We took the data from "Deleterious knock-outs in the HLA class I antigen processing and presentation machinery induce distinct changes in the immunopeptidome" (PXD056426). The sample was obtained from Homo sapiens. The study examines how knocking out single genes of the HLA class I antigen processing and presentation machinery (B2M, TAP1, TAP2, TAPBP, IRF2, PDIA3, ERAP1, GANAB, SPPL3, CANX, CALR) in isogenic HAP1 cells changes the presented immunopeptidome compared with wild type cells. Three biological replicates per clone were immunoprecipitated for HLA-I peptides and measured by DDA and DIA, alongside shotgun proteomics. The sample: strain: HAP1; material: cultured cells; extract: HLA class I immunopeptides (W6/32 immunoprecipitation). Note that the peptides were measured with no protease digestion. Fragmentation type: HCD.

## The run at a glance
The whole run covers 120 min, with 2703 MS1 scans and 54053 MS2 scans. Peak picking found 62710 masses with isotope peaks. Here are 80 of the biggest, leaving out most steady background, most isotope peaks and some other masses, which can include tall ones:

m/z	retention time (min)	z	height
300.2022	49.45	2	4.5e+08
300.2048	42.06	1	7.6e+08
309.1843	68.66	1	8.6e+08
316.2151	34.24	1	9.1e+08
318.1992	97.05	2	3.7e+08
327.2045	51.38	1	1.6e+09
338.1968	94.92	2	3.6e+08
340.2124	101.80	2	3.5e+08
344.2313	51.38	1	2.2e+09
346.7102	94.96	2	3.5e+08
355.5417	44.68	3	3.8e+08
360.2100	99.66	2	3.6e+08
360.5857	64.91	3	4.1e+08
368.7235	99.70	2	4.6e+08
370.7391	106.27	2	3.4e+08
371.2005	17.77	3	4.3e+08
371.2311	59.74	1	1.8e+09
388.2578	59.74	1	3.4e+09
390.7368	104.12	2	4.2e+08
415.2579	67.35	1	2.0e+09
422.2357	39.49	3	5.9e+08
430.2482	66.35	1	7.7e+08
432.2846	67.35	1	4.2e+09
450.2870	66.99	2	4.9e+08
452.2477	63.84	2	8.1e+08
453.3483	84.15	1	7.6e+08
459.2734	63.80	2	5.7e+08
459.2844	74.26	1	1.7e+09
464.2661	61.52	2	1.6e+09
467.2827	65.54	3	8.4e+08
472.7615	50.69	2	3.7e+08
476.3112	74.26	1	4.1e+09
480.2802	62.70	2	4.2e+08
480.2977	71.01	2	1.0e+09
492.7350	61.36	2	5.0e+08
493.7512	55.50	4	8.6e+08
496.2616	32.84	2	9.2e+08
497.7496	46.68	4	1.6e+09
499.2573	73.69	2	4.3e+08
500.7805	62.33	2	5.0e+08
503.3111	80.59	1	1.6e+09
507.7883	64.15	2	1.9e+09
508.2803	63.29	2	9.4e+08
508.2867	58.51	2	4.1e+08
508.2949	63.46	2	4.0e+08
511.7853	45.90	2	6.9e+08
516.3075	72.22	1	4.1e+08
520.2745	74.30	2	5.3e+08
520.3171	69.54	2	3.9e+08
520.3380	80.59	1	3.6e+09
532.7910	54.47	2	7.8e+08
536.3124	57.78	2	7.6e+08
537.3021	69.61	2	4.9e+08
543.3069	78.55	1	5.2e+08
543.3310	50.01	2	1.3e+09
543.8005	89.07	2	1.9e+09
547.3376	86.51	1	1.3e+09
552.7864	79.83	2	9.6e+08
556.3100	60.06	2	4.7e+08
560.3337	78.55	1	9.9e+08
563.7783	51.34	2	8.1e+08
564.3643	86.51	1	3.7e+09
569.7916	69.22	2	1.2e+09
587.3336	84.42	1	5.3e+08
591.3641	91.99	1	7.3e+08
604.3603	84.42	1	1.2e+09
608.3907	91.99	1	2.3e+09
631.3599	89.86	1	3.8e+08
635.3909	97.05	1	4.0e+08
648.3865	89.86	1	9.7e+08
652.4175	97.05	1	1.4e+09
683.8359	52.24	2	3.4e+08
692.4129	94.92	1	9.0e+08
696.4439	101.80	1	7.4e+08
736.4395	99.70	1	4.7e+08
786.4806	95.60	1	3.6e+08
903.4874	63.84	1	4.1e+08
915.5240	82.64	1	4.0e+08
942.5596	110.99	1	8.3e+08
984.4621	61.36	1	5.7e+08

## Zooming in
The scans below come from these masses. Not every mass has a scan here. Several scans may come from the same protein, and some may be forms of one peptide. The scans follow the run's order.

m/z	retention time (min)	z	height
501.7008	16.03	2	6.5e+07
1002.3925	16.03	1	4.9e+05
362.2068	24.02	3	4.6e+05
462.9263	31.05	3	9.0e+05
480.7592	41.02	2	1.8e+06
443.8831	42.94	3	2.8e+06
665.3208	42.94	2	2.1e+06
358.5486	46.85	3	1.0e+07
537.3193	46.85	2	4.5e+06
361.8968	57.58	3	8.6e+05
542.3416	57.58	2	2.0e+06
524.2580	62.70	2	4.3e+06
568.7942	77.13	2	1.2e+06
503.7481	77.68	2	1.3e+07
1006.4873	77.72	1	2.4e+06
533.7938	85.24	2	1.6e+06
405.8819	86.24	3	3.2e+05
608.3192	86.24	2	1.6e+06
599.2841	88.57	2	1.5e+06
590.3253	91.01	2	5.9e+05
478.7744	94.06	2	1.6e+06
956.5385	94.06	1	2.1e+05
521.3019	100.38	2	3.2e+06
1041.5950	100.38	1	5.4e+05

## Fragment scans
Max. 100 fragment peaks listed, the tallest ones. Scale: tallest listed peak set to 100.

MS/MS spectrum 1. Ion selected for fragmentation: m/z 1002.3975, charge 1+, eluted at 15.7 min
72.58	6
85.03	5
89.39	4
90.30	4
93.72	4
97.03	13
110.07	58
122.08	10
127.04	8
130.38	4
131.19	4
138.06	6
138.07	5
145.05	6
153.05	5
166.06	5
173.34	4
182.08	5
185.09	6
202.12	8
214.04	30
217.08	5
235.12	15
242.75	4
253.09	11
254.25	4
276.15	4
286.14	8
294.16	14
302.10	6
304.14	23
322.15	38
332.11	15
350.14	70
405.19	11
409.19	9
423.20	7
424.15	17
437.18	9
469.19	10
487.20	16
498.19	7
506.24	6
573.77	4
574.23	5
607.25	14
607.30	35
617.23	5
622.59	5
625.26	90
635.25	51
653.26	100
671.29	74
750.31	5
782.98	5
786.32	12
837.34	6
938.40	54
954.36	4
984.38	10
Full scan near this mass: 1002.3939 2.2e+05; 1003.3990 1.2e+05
Proposed peptides:
1. SEDPSHPSM[Oxidation] (very high)
Source protein: Chromodomain-helicase-DNA-binding protein 4 (CHD4, Q14839)
What each peak is:
| m/z | ion |
|---|---|
| 166.06 | y_1+ |
| 253.09 | y_2+ |
| 350.14 | y_3+ |
| 487.20 | y_4+ |
| 574.23 | y_5+ |
| 671.29 | y_6+ |
| 786.32 | y_7+ |
| 217.08 | b_2+ |
| 332.11 | b_3+ |
| 653.26 | b_6+ |
| 750.31 | b_7+ |
| 837.34 | b_8+ |
| 286.14 | y_3-CH4SO+ |
| 423.20 | y_4-CH4SO+ |
| 469.19 | y_4-H2O+ |
| 607.30 | y_6-CH4SO+ |
| 498.19 | b_5-H2O+ |
| 635.25 | b_6-H2O+ |
| 625.26 | a_6+ |
| 938.40 | parent-CH4SO+ |
| 984.38 | parent-H2O+ |
| 185.09 | internal PS |
| 235.12 | internal HP |
| 304.14 | internal PSH-H2O |
| 322.15 | internal PSH |
| 409.19 | internal SHPS |
| 437.18 | internal DPSH |
| 506.24 | internal PSHPS |
| 110.07 | imm. H |

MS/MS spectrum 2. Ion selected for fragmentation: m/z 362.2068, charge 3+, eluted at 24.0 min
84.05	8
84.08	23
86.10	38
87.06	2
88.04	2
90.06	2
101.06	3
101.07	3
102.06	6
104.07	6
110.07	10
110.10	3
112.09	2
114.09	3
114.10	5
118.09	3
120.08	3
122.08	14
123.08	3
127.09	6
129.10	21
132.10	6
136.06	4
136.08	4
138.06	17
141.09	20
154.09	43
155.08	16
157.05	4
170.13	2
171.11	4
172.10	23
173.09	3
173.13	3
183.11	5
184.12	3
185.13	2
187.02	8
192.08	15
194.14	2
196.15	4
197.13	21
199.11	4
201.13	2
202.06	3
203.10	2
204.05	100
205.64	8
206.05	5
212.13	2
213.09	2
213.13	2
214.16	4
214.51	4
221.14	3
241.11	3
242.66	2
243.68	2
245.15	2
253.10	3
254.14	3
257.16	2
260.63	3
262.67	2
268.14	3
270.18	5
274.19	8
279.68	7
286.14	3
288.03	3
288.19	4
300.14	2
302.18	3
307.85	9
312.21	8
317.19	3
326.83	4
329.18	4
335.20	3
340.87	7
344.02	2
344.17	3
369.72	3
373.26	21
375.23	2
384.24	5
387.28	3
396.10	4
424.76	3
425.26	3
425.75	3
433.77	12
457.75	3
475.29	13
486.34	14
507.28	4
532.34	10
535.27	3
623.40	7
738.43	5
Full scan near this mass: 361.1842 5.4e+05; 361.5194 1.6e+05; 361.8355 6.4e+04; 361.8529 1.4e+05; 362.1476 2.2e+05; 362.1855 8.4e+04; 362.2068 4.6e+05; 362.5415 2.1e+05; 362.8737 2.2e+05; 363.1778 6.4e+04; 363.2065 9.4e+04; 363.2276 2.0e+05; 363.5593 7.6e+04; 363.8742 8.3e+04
Proposed peptides:
1. AM[Oxidation]KDHIVRV (very high)
Source protein: Neurobeachin (NBEA, Q8NFP9)
What each peak is:
| m/z | ion |
|---|---|
| 118.09 | y_1+ |
| 274.19 | y_2+ |
| 373.26 | y_3+ |
| 486.34 | y_4+ |
| 243.68 | y_4++ |
| 623.40 | y_5+ |
| 312.21 | y_5++ |
| 738.43 | y_6+ |
| 369.72 | y_6++ |
| 433.77 | y_7++ |
| 507.28 | y_8++ |
| 300.14 | b_5++ |
| 257.16 | y_2-NH3+ |
| 424.76 | y_7-H2O++ |
| 475.29 | y_8-CH4SO++ |
| 155.08 | b_2-CH4SO+ |
| 535.27 | b_5-CH4SO+ |
| 340.87 | parent-CH4SO+++ |
| 84.08 | imm. K-NH3 |
| 86.10 | imm. L/I |
| 88.04 | imm. D |
| 110.07 | imm. H |
| 112.09 | imm. R-NH3 |
| 425.26 | y_7-H2O++ isotope |

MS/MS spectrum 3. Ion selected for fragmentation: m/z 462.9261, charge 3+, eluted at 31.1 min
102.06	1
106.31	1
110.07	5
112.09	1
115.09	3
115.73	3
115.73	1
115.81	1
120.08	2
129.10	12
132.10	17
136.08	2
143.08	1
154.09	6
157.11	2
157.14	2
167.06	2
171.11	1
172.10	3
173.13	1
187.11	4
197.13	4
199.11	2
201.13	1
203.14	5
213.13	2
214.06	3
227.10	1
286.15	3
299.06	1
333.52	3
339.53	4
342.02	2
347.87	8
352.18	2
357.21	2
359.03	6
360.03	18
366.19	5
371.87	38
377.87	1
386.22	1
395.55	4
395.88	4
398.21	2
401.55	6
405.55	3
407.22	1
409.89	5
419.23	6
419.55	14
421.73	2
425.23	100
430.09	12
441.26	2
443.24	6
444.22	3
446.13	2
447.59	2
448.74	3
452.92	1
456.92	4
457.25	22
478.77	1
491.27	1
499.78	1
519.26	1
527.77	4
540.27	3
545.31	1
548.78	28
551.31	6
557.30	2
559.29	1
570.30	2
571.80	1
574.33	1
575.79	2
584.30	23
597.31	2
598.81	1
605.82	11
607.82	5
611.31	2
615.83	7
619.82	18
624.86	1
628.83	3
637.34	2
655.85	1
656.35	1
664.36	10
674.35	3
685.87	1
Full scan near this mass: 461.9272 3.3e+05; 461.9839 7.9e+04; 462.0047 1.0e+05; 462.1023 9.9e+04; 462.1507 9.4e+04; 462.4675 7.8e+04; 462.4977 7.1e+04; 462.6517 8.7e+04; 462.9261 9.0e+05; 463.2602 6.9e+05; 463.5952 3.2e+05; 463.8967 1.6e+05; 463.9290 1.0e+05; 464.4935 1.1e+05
Proposed peptides:
1. REASLRERDAAL (very high)
Source protein: Nuclear mitotic apparatus protein 1 (NUMA1, Q14980)
What each peak is:
| m/z | ion |
|---|---|
| 132.10 | y_1+ |
| 203.14 | y_2+ |
| 545.31 | y_5+ |
| 674.35 | y_6+ |
| 551.31 | y_10++ |
| 615.83 | y_11++ |
| 286.15 | b_2+ |
| 444.22 | b_4+ |
| 557.30 | b_5+ |
| 357.21 | b_6++ |
| 421.73 | b_7++ |
| 499.78 | b_8++ |
| 656.35 | y_6-H2O+ |
| 407.22 | y_7-NH3++ |
| 491.27 | b_8-NH3++ |
| 548.78 | b_9-NH3++ |
| 584.30 | b_10-NH3++ |
| 619.82 | b_11-NH3++ |
| 456.92 | parent-H2O+++ |
| 457.25 | parent-NH3+++ |
| 102.06 | imm. E |
| 112.09 | imm. R-NH3 |

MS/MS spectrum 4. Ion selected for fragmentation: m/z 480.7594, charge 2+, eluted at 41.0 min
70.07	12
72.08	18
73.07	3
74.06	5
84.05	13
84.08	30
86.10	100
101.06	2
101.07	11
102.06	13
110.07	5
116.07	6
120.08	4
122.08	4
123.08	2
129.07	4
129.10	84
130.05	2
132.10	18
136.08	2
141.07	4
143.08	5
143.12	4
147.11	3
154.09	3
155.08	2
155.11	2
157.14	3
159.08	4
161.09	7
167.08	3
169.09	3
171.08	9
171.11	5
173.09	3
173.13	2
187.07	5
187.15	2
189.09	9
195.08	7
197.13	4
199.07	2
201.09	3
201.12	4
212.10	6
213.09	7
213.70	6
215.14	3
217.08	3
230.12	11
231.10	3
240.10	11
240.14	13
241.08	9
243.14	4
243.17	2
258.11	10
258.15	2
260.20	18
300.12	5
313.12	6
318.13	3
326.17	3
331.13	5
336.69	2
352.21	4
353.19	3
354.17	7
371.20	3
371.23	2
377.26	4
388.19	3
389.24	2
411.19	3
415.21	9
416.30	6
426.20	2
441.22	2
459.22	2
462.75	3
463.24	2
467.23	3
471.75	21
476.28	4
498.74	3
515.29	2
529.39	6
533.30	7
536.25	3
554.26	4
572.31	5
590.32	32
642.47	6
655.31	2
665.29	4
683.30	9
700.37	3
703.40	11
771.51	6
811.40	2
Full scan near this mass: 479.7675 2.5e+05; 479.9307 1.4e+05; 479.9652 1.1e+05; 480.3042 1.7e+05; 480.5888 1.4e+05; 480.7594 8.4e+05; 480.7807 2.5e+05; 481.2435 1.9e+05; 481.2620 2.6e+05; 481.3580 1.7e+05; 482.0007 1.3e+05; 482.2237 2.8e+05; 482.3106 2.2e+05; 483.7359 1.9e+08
Proposed peptides:
1. QELGGSEKL (very high)
Source protein: E3 ubiquitin-protein ligase UBR4 (UBR4, Q5T4S7)
What each peak is:
| m/z | ion |
|---|---|
| 132.10 | y_1+ |
| 260.20 | y_2+ |
| 389.24 | y_3+ |
| 476.28 | y_4+ |
| 533.30 | y_5+ |
| 590.32 | y_6+ |
| 703.40 | y_7+ |
| 352.21 | y_7++ |
| 258.11 | b_2+ |
| 371.20 | b_3+ |
| 415.21 | b_8++ |
| 243.17 | y_2-NH3+ |
| 371.23 | y_3-H2O+ |
| 515.29 | y_5-H2O+ |
| 258.15 | y_5-H2O++ |
| 572.31 | y_6-H2O+ |
| 240.10 | b_2-H2O+ |
| 241.08 | b_2-NH3+ |
| 353.19 | b_3-H2O+ |
| 354.17 | b_3-NH3+ |
| 411.19 | b_4-NH3+ |
| 467.23 | b_5-H2O+ |
| 554.26 | b_6-H2O+ |
| 683.30 | b_7-H2O+ |
| 811.40 | b_8-H2O+ |
| 101.07 | a_1+ |
| 230.12 | a_2+ |
| 471.75 | parent-H2O++ |
| 143.12 | internal LG-CO |
| 171.11 | internal LG |
| 189.09 | internal SE-CO |
| 199.07 | internal SE-H2O |
| 215.14 | internal EL-CO |
| 217.08 | internal SE |
| 243.14 | internal EL |
| 331.13 | internal GGSE |
| 84.05 | imm. E-H2O |
| 84.08 | imm. K-NH3 |
| 86.10 | imm. L/I |
| 102.06 | imm. E |

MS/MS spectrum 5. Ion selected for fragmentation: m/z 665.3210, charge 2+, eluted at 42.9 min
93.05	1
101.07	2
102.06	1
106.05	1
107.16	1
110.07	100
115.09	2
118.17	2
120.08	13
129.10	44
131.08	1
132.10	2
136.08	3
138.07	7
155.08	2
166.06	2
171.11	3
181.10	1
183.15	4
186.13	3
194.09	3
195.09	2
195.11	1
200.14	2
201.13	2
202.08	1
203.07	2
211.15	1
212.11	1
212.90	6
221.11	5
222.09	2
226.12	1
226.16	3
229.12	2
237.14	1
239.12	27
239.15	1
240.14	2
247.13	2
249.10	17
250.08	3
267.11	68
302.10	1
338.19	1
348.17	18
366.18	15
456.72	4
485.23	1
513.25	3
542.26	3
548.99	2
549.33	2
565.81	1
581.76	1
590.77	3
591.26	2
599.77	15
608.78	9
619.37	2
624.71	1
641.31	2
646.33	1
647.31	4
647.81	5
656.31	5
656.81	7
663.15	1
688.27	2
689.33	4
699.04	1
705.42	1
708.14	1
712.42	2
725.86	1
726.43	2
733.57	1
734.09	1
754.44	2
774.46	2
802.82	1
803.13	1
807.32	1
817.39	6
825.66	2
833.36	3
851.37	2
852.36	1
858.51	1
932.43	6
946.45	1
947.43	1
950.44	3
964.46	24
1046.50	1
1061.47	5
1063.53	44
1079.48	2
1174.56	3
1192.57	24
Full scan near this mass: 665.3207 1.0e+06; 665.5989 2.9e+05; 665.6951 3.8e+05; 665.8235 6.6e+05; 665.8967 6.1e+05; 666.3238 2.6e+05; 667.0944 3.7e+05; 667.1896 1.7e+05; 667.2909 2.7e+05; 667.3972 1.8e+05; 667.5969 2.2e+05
Proposed peptides:
1. HEVFQRDGNDL (very high)
Source protein: DnaJ homolog subfamily A member 2 (DNAJA2, O60884)
What each peak is:
| m/z | ion |
|---|---|
| 132.10 | y_1+ |
| 247.13 | y_2+ |
| 689.33 | y_6+ |
| 817.39 | y_7+ |
| 964.46 | y_8+ |
| 1063.53 | y_9+ |
| 1192.57 | y_10+ |
| 267.11 | b_2+ |
| 366.18 | b_3+ |
| 513.25 | b_4+ |
| 641.31 | b_5+ |
| 456.72 | b_7++ |
| 485.23 | b_8++ |
| 542.26 | b_9++ |
| 599.77 | b_10++ |
| 229.12 | y_2-H2O+ |
| 946.45 | y_8-H2O+ |
| 947.43 | y_8-NH3+ |
| 1046.50 | y_9-NH3+ |
| 1174.56 | y_10-H2O+ |
| 249.10 | b_2-H2O+ |
| 348.17 | b_3-H2O+ |
| 590.77 | b_10-H2O++ |
| 591.26 | b_10-NH3++ |
| 239.12 | a_2+ |
| 338.19 | a_3+ |
| 656.31 | parent-H2O++ |
| 656.81 | parent-NH3++ |
| 101.07 | imm. Q |
| 102.06 | imm. E |
| 110.07 | imm. H |
| 120.08 | imm. F |

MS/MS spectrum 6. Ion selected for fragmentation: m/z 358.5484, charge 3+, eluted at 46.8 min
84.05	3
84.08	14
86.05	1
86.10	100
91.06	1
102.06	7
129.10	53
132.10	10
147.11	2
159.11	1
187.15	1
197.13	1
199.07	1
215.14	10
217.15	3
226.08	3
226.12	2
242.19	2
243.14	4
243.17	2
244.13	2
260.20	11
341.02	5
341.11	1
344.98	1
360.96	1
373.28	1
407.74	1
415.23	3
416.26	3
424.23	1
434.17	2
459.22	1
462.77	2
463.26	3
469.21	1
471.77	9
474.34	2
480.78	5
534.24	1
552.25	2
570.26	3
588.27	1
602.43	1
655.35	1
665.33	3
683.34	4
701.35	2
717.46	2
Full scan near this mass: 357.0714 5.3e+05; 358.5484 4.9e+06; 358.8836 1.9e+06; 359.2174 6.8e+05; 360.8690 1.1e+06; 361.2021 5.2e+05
Proposed peptides:
1. LENDKTIKL (very high)
Source protein: WD repeat-containing protein 5B (WDR5B, Q86VZ2) (or a close relative)
What each peak is:
| m/z | ion |
|---|---|
| 132.10 | y_1+ |
| 260.20 | y_2+ |
| 373.28 | y_3+ |
| 187.15 | y_3++ |
| 602.43 | y_5+ |
| 717.46 | y_6+ |
| 416.26 | y_7++ |
| 480.78 | y_8++ |
| 243.14 | b_2+ |
| 701.35 | b_6+ |
| 471.77 | b_8++ |
| 242.19 | y_2-H2O+ |
| 243.17 | y_2-NH3+ |
| 407.74 | y_7-NH3++ |
| 683.34 | b_6-H2O+ |
| 462.77 | b_8-H2O++ |
| 463.26 | b_8-NH3++ |
| 215.14 | a_2+ |
| 244.13 | internal DK |
| 459.22 | internal NDKT |
| 84.05 | imm. E-H2O |
| 84.08 | imm. K-NH3 |
| 86.10 | imm. L/I |
| 102.06 | imm. E |

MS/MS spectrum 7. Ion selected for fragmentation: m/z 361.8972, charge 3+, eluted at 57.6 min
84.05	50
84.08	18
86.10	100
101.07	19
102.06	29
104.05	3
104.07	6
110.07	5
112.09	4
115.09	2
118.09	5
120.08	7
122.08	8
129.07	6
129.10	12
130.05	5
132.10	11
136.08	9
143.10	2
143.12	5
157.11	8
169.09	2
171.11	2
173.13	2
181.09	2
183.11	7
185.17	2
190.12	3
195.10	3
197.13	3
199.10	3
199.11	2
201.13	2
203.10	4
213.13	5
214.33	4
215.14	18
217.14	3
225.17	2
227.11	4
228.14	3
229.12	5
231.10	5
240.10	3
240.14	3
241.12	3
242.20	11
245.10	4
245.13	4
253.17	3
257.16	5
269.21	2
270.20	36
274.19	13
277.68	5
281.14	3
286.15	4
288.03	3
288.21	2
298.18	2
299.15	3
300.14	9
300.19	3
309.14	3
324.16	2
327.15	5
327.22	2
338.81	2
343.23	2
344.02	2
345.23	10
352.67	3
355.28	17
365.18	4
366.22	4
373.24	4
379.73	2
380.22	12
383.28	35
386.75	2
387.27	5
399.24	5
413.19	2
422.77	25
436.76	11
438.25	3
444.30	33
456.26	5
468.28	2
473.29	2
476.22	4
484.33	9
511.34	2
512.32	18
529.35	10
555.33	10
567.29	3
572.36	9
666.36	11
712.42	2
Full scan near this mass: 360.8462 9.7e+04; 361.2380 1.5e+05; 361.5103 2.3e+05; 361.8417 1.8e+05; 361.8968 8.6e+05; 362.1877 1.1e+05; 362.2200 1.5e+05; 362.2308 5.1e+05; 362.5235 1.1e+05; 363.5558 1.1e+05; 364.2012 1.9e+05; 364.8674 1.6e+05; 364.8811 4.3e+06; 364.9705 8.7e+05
Proposed peptides:
1. RLLEQGIRV (high)
What each peak is:
| m/z | ion |
|---|---|
| 118.09 | y_1+ |
| 274.19 | y_2+ |
| 387.27 | y_3+ |
| 444.30 | y_4+ |
| 572.36 | y_5+ |
| 270.20 | b_2+ |
| 383.28 | b_3+ |
| 512.32 | b_4+ |
| 257.16 | y_2-NH3+ |
| 555.33 | y_5-NH3+ |
| 253.17 | b_2-NH3+ |
| 242.20 | a_2+ |
| 355.28 | a_3+ |
| 484.33 | a_4+ |
| 327.22 | internal GIR |
| 84.05 | imm. E-H2O |
| 86.10 | imm. L/I |
| 101.07 | imm. Q |
| 102.06 | imm. E |
| 112.09 | imm. R-NH3 |

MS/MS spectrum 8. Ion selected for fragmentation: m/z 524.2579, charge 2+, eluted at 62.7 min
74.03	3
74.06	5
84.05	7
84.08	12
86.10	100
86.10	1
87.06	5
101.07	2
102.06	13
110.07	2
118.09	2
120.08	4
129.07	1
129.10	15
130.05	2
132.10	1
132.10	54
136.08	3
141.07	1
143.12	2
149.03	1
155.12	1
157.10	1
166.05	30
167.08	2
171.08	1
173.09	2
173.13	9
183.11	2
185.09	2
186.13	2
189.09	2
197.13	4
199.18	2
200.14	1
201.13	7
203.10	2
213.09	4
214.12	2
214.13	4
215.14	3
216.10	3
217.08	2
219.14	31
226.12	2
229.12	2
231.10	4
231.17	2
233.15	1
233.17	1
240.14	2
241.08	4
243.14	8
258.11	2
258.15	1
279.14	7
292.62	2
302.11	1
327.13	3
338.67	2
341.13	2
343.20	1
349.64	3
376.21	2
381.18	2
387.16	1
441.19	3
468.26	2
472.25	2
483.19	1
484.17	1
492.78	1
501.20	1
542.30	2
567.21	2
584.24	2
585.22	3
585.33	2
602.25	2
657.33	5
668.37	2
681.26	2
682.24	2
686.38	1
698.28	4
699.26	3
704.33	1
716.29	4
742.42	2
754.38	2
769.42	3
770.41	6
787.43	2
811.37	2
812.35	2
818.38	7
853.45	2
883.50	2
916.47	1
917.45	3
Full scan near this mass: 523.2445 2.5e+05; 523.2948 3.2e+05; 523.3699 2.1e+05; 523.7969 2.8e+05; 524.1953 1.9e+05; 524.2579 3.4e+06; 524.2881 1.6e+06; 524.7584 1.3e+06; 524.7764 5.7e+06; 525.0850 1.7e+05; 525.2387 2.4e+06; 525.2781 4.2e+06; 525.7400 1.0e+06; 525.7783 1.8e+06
Proposed peptides:
1. QEENTNISL (very high)
Source protein: PDZ domain-containing protein 4 (PDZD4, Q76G19)
What each peak is:
| m/z | ion |
|---|---|
| 132.10 | y_1+ |
| 219.14 | y_2+ |
| 258.11 | b_2+ |
| 387.16 | b_3+ |
| 501.20 | b_4+ |
| 602.25 | b_5+ |
| 716.29 | b_6+ |
| 201.13 | y_2-H2O+ |
| 241.08 | b_2-NH3+ |
| 483.19 | b_4-H2O+ |
| 484.17 | b_4-NH3+ |
| 584.24 | b_5-H2O+ |
| 585.22 | b_5-NH3+ |
| 698.28 | b_6-H2O+ |
| 699.26 | b_6-NH3+ |
| 811.37 | b_7-H2O+ |
| 812.35 | b_7-NH3+ |
| 101.07 | a_1+ |
| 216.10 | internal NT |
| 74.06 | imm. T |
| 84.05 | imm. E-H2O |
| 86.10 | imm. L/I |
| 87.06 | imm. N |
| 102.06 | imm. E |

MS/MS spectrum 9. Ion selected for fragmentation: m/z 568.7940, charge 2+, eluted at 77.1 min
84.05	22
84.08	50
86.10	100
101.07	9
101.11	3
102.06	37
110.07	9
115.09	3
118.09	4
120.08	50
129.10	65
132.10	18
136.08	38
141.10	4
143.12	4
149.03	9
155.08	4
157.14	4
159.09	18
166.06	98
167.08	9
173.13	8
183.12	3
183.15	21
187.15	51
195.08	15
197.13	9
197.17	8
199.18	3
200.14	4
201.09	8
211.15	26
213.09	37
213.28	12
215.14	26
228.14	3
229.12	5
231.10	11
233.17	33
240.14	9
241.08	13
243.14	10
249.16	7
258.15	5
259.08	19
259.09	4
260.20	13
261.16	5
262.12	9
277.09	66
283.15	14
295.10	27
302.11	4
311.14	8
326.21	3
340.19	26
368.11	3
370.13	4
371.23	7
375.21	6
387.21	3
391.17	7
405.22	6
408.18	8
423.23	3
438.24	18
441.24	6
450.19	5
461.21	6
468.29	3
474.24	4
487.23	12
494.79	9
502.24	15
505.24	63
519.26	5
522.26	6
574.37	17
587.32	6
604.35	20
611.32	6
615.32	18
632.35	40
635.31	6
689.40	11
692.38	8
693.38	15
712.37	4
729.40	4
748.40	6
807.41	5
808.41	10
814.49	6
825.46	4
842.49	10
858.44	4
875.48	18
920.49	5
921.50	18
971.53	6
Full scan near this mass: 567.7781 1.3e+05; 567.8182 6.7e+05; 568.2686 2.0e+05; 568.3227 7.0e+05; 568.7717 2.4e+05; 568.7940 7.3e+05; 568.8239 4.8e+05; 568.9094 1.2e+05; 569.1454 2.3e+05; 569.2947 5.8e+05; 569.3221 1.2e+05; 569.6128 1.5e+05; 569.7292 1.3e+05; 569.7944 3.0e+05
Proposed peptides:
1. KEFNIPLEM[Oxidation] (very high)
Source protein: Phosphatidylinositol 4-kinase alpha (PI4KA, P42356)
What each peak is:
| m/z | ion |
|---|---|
| 166.06 | y_1+ |
| 295.10 | y_2+ |
| 408.18 | y_3+ |
| 505.24 | y_4+ |
| 258.15 | b_2+ |
| 405.22 | b_3+ |
| 519.26 | b_4+ |
| 632.35 | b_5+ |
| 729.40 | b_6+ |
| 842.49 | b_7+ |
| 971.53 | b_8+ |
| 231.10 | y_2-CH4SO+ |
| 277.09 | y_2-H2O+ |
| 441.24 | y_4-CH4SO+ |
| 487.23 | y_4-H2O+ |
| 240.14 | b_2-H2O+ |
| 387.21 | b_3-H2O+ |
| 502.24 | b_4-NH3+ |
| 615.32 | b_5-NH3+ |
| 712.37 | b_6-NH3+ |
| 825.46 | b_7-NH3+ |
| 101.11 | a_1+ |
| 604.35 | a_5+ |
| 814.49 | a_7+ |
| 340.19 | internal PLE |
| 375.21 | internal FNI |
| 391.17 | internal EFN |
| 84.05 | imm. E-H2O |
| 84.08 | imm. K-NH3 |
| 86.10 | imm. L/I |
| 102.06 | imm. E |
| 120.08 | imm. F |

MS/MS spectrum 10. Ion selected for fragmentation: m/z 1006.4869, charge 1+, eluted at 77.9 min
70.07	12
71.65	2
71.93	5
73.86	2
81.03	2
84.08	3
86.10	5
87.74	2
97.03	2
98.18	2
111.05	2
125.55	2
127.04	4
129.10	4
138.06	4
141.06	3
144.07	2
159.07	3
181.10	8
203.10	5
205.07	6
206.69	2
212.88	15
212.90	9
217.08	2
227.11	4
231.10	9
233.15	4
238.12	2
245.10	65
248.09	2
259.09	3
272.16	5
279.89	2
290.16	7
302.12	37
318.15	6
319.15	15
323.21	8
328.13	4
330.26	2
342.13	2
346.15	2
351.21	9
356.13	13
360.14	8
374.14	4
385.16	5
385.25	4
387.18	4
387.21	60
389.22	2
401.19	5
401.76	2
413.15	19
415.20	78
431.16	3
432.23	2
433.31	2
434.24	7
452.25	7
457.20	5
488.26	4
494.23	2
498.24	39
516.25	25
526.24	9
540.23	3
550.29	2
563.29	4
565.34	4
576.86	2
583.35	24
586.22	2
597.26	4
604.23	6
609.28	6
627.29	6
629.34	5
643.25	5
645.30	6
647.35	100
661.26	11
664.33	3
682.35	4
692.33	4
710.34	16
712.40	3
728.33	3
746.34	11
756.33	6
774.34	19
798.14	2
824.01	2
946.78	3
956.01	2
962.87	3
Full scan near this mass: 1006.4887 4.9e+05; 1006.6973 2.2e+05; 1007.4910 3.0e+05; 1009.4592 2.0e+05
Proposed peptides:
1. TEEPM[Oxidation]GITL (very high)
Source protein: 55 kDa erythrocyte membrane protein (MPP1, Q00013)
What each peak is:
| m/z | ion |
|---|---|
| 233.15 | y_2+ |
| 550.29 | y_5+ |
| 647.35 | y_6+ |
| 231.10 | b_2+ |
| 360.14 | b_3+ |
| 457.20 | b_4+ |
| 604.23 | b_5+ |
| 661.26 | b_6+ |
| 774.34 | b_7+ |
| 385.25 | y_4-H2O+ |
| 583.35 | y_6-CH4SO+ |
| 629.34 | y_6-H2O+ |
| 712.40 | y_7-CH4SO+ |
| 540.23 | b_5-CH4SO+ |
| 586.22 | b_5-H2O+ |
| 597.26 | b_6-CH4SO+ |
| 643.25 | b_6-H2O+ |
| 710.34 | b_7-CH4SO+ |
| 756.33 | b_7-H2O+ |
| 203.10 | a_2+ |
| 746.34 | a_7+ |
| 272.16 | internal GIT |
| 302.12 | internal PM[Oxidation]G |
| 318.15 | internal M[Oxidation]GI |
| 356.13 | internal EPM[Oxidation]-H2O |
| 374.14 | internal EPM[Oxidation] |
| 415.20 | internal PM[Oxidation]GI |
| 431.16 | internal EPM[Oxidation]G |
| 516.25 | internal PM[Oxidation]GIT |
| 70.07 | imm. P |
| 86.10 | imm. L/I |

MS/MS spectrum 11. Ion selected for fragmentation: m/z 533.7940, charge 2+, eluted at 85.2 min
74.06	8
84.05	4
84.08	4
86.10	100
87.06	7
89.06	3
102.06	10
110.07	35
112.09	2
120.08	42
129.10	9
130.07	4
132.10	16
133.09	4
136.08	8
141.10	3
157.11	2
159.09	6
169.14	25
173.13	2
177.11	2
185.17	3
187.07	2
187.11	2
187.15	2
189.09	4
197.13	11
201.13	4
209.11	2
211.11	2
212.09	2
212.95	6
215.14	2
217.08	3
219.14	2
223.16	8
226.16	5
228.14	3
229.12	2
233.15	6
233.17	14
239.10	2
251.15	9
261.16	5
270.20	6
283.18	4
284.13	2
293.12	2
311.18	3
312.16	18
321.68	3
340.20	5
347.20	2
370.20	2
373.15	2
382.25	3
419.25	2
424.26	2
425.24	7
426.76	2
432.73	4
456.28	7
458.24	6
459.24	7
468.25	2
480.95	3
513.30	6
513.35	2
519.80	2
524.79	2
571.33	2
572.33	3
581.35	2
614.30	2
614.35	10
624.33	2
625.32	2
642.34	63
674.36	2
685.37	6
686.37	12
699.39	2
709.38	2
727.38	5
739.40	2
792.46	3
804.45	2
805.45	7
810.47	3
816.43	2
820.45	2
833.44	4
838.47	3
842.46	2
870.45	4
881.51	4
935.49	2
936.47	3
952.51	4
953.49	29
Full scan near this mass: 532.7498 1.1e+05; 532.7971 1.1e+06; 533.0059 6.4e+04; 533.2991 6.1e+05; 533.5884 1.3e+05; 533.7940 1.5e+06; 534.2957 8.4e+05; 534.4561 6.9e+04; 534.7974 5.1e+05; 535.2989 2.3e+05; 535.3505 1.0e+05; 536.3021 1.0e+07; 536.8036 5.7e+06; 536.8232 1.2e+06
Proposed peptides:
1. HLFDTLHAL (high)
Source protein: Exocyst complex component 5 (EXOC5, O00471)
What each peak is:
| m/z | ion |
|---|---|
| 132.10 | y_1+ |
| 340.20 | y_3+ |
| 816.43 | y_7+ |
| 251.15 | b_2+ |
| 614.30 | b_5+ |
| 727.38 | b_6+ |
| 432.73 | b_7++ |
| 935.49 | b_8+ |
| 468.25 | b_8++ |
| 709.38 | b_6-H2O+ |
| 459.24 | b_8-H2O++ |
| 223.16 | a_2+ |
| 699.39 | a_6+ |
| 524.79 | parent-H2O++ |
| 74.06 | imm. T |
| 86.10 | imm. L/I |
| 110.07 | imm. H |
| 120.08 | imm. F |

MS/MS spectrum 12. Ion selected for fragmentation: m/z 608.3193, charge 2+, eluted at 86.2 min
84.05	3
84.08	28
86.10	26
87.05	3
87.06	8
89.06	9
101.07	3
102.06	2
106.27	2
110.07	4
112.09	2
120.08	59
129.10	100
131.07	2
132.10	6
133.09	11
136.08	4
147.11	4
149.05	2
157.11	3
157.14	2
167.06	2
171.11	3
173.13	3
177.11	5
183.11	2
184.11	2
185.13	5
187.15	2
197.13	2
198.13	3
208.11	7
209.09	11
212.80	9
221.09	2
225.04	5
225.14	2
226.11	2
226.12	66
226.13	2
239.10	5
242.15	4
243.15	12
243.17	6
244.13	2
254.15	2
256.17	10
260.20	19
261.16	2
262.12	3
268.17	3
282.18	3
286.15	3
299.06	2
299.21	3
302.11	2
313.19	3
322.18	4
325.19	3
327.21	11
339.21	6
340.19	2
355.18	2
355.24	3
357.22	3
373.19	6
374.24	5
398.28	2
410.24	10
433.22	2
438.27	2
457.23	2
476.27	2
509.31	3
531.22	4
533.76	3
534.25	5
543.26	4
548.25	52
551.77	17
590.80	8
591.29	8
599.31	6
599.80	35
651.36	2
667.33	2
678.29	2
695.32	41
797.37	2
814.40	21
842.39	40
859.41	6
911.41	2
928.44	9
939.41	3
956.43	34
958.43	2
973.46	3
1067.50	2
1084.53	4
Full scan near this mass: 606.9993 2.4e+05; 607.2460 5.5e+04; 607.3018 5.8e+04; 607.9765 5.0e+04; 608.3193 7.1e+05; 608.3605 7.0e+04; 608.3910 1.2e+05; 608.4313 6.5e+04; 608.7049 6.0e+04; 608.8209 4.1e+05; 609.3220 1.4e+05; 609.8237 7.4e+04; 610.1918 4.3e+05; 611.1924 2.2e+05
Proposed peptides:
1. REFDFFNKI (very high)
Source protein: Phosphatidylinositol 4-kinase alpha (PI4KA, P42356) (or a close relative)
What each peak is:
| m/z | ion |
|---|---|
| 132.10 | y_1+ |
| 260.20 | y_2+ |
| 374.24 | y_3+ |
| 261.16 | y_4++ |
| 286.15 | b_2+ |
| 433.22 | b_3+ |
| 548.25 | b_4+ |
| 695.32 | b_5+ |
| 842.39 | b_6+ |
| 956.43 | b_7+ |
| 1084.53 | b_8+ |
| 243.17 | y_2-NH3+ |
| 357.22 | y_3-NH3+ |
| 651.36 | y_5-NH3+ |
| 457.23 | y_7-NH3++ |
| 531.22 | b_4-NH3+ |
| 678.29 | b_5-NH3+ |
| 939.41 | b_7-NH3+ |
| 1067.50 | b_8-NH3+ |
| 533.76 | b_8-H2O++ |
| 534.25 | b_8-NH3++ |
| 667.33 | a_5+ |
| 814.40 | a_6+ |
| 928.44 | a_7+ |
| 599.31 | parent-H2O++ |
| 599.80 | parent-NH3++ |
| 243.15 | internal NK |
| 262.12 | internal FN |
| 84.05 | imm. E-H2O |
| 84.08 | imm. K-NH3 |
| 86.10 | imm. L/I |
| 87.06 | imm. N |
| 102.06 | imm. E |
| 112.09 | imm. R-NH3 |
| 120.08 | imm. F |

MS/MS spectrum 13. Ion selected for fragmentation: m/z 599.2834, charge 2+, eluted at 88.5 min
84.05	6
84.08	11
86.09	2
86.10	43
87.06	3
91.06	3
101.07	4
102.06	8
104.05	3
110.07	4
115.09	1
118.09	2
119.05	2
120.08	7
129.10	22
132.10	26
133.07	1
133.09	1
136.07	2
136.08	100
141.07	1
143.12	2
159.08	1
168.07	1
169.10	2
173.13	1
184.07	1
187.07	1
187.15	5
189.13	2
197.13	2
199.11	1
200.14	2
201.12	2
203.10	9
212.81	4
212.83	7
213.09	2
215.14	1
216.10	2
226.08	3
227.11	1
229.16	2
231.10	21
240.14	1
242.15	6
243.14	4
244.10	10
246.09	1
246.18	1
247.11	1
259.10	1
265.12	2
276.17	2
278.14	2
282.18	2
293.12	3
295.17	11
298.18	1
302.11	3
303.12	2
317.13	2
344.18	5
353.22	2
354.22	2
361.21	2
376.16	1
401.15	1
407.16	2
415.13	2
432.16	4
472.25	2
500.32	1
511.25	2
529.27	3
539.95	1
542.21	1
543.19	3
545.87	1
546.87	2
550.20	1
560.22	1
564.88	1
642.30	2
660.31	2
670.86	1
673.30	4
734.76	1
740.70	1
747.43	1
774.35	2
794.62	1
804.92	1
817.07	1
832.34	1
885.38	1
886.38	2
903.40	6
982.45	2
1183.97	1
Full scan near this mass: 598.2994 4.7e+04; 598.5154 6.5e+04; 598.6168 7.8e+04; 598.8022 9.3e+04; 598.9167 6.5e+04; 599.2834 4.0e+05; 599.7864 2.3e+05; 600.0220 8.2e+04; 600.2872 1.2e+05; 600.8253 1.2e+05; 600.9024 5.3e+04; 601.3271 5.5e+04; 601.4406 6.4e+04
Proposed peptides:
1. TELQGMNEYL (very high)
Source protein: Chromodomain-helicase-DNA-binding protein 4 (CHD4, Q14839)
What each peak is:
| m/z | ion |
|---|---|
| 132.10 | y_1+ |
| 295.17 | y_2+ |
| 231.10 | b_2+ |
| 344.18 | b_3+ |
| 472.25 | b_4+ |
| 529.27 | b_5+ |
| 660.31 | b_6+ |
| 774.35 | b_7+ |
| 903.40 | b_8+ |
| 213.09 | b_2-H2O+ |
| 511.25 | b_5-H2O+ |
| 642.30 | b_6-H2O+ |
| 885.38 | b_8-H2O+ |
| 203.10 | a_2+ |
| 215.14 | internal EL-CO |
| 216.10 | internal NE-CO |
| 226.08 | internal NE-H2O |
| 242.15 | internal LQ |
| 243.14 | internal EL |
| 244.10 | internal NE |
| 246.09 | internal MN |
| 265.12 | internal EY-CO |
| 293.12 | internal EY |
| 303.12 | internal GMN |
| 317.13 | internal QGM |
| 407.16 | internal NEY |
| 432.16 | internal GMNE |
| 84.05 | imm. E-H2O |
| 86.10 | imm. L/I |
| 87.06 | imm. N |
| 101.07 | imm. Q |
| 102.06 | imm. E |
| 104.05 | imm. M |
| 136.08 | imm. Y |

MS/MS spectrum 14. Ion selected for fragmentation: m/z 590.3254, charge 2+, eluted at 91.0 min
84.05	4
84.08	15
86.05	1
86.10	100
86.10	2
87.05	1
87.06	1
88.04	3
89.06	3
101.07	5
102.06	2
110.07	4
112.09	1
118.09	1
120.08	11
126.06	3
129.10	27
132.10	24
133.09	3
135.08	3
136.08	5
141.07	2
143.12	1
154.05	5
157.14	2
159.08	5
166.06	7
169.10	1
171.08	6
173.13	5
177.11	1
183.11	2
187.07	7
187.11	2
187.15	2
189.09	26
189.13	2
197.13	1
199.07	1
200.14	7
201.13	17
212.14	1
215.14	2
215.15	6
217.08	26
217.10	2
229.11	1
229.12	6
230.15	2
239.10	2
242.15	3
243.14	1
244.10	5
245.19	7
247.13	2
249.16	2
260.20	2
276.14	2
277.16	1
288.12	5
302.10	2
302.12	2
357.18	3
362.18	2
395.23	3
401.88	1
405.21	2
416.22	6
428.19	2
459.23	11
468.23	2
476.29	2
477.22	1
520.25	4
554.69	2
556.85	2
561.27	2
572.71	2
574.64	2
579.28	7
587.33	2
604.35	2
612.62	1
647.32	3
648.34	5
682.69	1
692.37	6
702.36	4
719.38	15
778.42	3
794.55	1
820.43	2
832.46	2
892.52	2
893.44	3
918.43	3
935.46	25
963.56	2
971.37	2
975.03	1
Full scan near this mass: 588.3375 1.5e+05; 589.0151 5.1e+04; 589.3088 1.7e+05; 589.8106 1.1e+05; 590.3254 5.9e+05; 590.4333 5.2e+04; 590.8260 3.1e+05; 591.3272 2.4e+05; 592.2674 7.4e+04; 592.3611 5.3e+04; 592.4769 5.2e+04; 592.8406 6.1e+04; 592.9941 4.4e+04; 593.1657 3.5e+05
Proposed peptides:
1. SEAKYLQDLL (very high)
Source protein: HAUS augmin-like complex subunit 1 (HAUS1, Q96CS2)
What each peak is:
| m/z | ion |
|---|---|
| 132.10 | y_1+ |
| 245.19 | y_2+ |
| 892.52 | y_7+ |
| 963.56 | y_8+ |
| 217.08 | b_2+ |
| 288.12 | b_3+ |
| 416.22 | b_4+ |
| 579.28 | b_5+ |
| 692.37 | b_6+ |
| 820.43 | b_7+ |
| 935.46 | b_8+ |
| 468.23 | b_8++ |
| 199.07 | b_2-H2O+ |
| 561.27 | b_5-H2O+ |
| 918.43 | b_8-NH3+ |
| 459.23 | b_8-H2O++ |
| 189.09 | a_2+ |
| 200.14 | internal AK |
| 201.13 | internal DL-CO |
| 229.12 | internal DL |
| 242.15 | internal LQ |
| 244.10 | internal QD |
| 249.16 | internal YL-CO |
| 277.16 | internal YL |
| 357.18 | internal LQD |
| 405.21 | internal YLQ |
| 476.29 | internal AKYL |
| 520.25 | internal YLQD |
| 84.05 | imm. E-H2O |
| 84.08 | imm. K-NH3 |
| 86.10 | imm. L/I |
| 88.04 | imm. D |
| 101.07 | imm. Q |
| 102.06 | imm. E |
| 136.08 | imm. Y |

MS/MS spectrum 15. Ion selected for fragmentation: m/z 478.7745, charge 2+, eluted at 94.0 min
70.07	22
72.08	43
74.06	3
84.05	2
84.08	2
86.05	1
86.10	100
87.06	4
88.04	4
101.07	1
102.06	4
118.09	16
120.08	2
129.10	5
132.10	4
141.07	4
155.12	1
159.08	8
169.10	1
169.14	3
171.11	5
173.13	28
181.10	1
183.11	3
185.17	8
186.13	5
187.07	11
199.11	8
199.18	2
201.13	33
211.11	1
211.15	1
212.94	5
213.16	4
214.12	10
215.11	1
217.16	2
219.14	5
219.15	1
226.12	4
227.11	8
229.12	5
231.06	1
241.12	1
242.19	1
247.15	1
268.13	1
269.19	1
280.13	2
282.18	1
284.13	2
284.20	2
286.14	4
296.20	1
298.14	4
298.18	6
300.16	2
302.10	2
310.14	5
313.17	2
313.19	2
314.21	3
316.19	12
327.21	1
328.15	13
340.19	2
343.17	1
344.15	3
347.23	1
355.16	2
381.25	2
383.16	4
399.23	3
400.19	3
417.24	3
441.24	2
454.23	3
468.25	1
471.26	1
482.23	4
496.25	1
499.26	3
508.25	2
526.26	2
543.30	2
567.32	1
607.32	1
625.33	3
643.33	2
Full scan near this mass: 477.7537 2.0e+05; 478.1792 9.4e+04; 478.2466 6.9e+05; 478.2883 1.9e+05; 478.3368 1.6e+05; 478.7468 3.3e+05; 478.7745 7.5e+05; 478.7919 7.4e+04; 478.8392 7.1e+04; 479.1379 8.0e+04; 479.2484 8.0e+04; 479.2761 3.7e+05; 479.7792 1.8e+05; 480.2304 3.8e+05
Proposed peptides:
1. SLLPETPTV (very high)
Source protein: Protein inturned (INTU, Q9ULD6)
What each peak is:
| m/z | ion |
|---|---|
| 118.09 | y_1+ |
| 219.14 | y_2+ |
| 316.19 | y_3+ |
| 417.24 | y_4+ |
| 643.33 | y_6+ |
| 201.13 | b_2+ |
| 314.21 | b_3+ |
| 298.18 | y_3-H2O+ |
| 399.23 | y_4-H2O+ |
| 625.33 | y_6-H2O+ |
| 183.11 | b_2-H2O+ |
| 296.20 | b_3-H2O+ |
| 173.13 | a_2+ |
| 171.11 | internal TP-CO |
| 181.10 | internal TP-H2O |
| 199.11 | internal TP |
| 211.15 | internal LP |
| 227.11 | internal PE |
| 300.16 | internal TPT |
| 310.14 | internal PET-H2O |
| 328.15 | internal PET |
| 340.19 | internal LPE |
| 441.24 | internal LPET |
| 526.26 | internal PETPT |
| 70.07 | imm. P |
| 72.08 | imm. V |
| 74.06 | imm. T |
| 84.05 | imm. E-H2O |
| 86.10 | imm. L/I |
| 102.06 | imm. E |

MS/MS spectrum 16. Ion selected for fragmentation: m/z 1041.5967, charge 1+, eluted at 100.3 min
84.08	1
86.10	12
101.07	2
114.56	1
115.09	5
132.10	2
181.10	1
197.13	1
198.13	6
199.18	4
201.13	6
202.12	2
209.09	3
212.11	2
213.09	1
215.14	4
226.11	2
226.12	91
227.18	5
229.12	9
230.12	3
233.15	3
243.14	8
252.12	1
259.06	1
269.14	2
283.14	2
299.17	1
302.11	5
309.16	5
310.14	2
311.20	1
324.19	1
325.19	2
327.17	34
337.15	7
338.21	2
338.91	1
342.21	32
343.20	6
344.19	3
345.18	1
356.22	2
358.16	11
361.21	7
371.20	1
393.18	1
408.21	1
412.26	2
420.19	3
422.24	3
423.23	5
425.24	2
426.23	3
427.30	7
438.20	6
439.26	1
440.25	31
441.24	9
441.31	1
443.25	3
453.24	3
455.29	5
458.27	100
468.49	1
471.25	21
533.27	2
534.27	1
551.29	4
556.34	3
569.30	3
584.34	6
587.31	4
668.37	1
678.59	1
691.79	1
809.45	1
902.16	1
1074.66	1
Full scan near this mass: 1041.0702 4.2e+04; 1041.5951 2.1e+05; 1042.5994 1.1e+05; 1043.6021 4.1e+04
Proposed peptides:
1. ILDIEPQTL (very high)
Source protein: 55 kDa erythrocyte membrane protein (MPP1, Q00013)
What each peak is:
| m/z | ion |
|---|---|
| 132.10 | y_1+ |
| 233.15 | y_2+ |
| 361.21 | y_3+ |
| 458.27 | y_4+ |
| 587.31 | y_5+ |
| 227.18 | b_2+ |
| 342.21 | b_3+ |
| 455.29 | b_4+ |
| 584.34 | b_5+ |
| 809.45 | b_7+ |
| 215.14 | y_2-H2O+ |
| 343.20 | y_3-H2O+ |
| 440.25 | y_4-H2O+ |
| 441.24 | y_4-NH3+ |
| 569.30 | y_5-H2O+ |
| 199.18 | a_2+ |
| 427.30 | a_4+ |
| 556.34 | a_5+ |
| 198.13 | internal PQ-CO |
| 201.13 | internal LD-CO |
| 202.12 | internal QT-CO |
| 212.11 | internal QT-H2O |
| 226.12 | internal PQ |
| 229.12 | internal LD |
| 230.12 | internal QT |
| 243.14 | internal IE |
| 309.16 | internal PQT-H2O |
| 327.17 | internal PQT |
| 358.16 | internal DIE |
| 471.25 | internal LDIE |
| 86.10 | imm. L/I |
| 101.07 | imm. Q |

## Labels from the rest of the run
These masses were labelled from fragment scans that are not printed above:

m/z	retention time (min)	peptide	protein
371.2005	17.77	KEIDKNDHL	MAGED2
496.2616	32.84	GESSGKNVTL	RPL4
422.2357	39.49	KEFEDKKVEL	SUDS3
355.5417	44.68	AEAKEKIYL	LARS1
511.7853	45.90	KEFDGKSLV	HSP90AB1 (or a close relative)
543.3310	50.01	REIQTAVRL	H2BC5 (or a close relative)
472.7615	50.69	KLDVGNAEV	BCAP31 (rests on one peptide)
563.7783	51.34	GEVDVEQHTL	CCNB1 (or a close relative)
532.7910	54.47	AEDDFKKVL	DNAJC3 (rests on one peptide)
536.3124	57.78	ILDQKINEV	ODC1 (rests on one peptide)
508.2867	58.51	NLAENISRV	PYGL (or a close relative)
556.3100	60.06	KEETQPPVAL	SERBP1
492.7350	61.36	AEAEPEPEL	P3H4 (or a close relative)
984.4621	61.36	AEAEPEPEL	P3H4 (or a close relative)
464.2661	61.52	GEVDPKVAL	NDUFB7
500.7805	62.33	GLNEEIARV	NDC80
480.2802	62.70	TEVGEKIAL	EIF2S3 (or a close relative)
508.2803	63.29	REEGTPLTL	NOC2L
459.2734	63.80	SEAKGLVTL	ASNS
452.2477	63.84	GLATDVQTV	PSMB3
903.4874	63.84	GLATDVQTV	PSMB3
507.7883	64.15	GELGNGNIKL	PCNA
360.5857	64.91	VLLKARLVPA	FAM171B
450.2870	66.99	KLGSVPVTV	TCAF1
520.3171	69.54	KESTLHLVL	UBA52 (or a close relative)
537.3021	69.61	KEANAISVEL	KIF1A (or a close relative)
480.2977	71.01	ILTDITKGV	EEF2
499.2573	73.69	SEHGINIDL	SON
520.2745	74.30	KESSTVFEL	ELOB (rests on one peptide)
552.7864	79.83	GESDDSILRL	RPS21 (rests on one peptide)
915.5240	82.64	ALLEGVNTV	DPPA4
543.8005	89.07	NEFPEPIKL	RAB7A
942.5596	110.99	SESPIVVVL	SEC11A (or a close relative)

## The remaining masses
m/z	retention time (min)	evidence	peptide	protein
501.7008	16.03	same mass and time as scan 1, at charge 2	SEDPSHPSM[Oxidation]	CHD4
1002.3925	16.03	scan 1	SEDPSHPSM[Oxidation]	CHD4
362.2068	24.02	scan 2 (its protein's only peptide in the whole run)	AM[Oxidation]KDHIVRV	NBEA (rests on one peptide)
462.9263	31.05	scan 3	REASLRERDAAL	NUMA1
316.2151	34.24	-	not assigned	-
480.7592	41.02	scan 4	QELGGSEKL	UBR4
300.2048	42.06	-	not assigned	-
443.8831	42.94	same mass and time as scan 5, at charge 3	HEVFQRDGNDL	DNAJA2
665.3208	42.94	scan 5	HEVFQRDGNDL	DNAJA2
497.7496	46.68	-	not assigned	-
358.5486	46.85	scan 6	LENDKTIKL	WDR5B (or a close relative)
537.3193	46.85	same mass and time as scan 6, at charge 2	LENDKTIKL	WDR5B (or a close relative)
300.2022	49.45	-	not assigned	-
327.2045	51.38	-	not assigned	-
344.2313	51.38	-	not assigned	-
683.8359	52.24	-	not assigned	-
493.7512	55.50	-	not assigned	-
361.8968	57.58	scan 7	RLLEQGIRV	-
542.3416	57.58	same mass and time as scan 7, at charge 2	RLLEQGIRV	-
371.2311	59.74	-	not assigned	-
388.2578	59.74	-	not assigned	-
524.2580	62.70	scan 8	QEENTNISL	PDZD4
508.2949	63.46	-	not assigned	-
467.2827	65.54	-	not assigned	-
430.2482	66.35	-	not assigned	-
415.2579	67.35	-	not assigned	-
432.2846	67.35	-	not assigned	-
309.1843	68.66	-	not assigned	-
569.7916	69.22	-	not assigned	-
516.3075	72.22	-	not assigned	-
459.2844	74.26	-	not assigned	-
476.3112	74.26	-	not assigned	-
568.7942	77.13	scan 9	KEFNIPLEM[Oxidation]	PI4KA
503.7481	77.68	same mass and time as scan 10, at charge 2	TEEPM[Oxidation]GITL	MPP1
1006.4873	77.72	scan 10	TEEPM[Oxidation]GITL	MPP1
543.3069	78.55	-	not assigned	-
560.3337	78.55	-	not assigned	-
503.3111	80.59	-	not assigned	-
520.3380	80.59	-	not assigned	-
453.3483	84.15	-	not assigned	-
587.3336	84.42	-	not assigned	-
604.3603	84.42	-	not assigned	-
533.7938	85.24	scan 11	HLFDTLHAL	EXOC5
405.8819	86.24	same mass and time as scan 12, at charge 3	REFDFFNKI	PI4KA (or a close relative)
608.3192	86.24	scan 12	REFDFFNKI	PI4KA (or a close relative)
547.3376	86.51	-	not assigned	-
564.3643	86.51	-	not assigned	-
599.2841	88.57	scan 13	TELQGMNEYL	CHD4
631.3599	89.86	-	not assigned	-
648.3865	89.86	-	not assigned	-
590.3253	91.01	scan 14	SEAKYLQDLL	HAUS1
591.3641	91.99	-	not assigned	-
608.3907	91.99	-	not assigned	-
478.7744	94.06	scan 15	SLLPETPTV	INTU
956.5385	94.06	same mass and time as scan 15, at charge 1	SLLPETPTV	INTU
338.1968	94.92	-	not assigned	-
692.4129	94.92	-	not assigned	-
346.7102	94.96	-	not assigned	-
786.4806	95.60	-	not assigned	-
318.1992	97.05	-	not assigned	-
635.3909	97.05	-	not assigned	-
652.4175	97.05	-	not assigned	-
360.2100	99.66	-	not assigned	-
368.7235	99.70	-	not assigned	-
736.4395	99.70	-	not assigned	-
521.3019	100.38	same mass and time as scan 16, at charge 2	ILDIEPQTL	MPP1
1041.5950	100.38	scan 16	ILDIEPQTL	MPP1
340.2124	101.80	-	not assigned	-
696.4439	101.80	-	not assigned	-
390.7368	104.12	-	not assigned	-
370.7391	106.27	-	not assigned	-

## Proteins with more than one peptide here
- Scans 1 and 13: 2 peptides of Chromodomain-helicase-DNA-binding protein 4 (CHD4, Q14839). These scans cover residues 1268-1277 and 1808-1816 of its 1912 residues.
- Scans 9 and 12: 2 peptides of Phosphatidylinositol 4-kinase alpha (PI4KA, P42356). These scans cover residues 320-328 and 1733-1741 of its 2102 residues. 1 of the peptides could also come from a close relative.
- Scans 10 and 16: 2 peptides of 55 kDa erythrocyte membrane protein (MPP1, Q00013). These scans cover residues 78-86 and 377-385 of its 466 residues.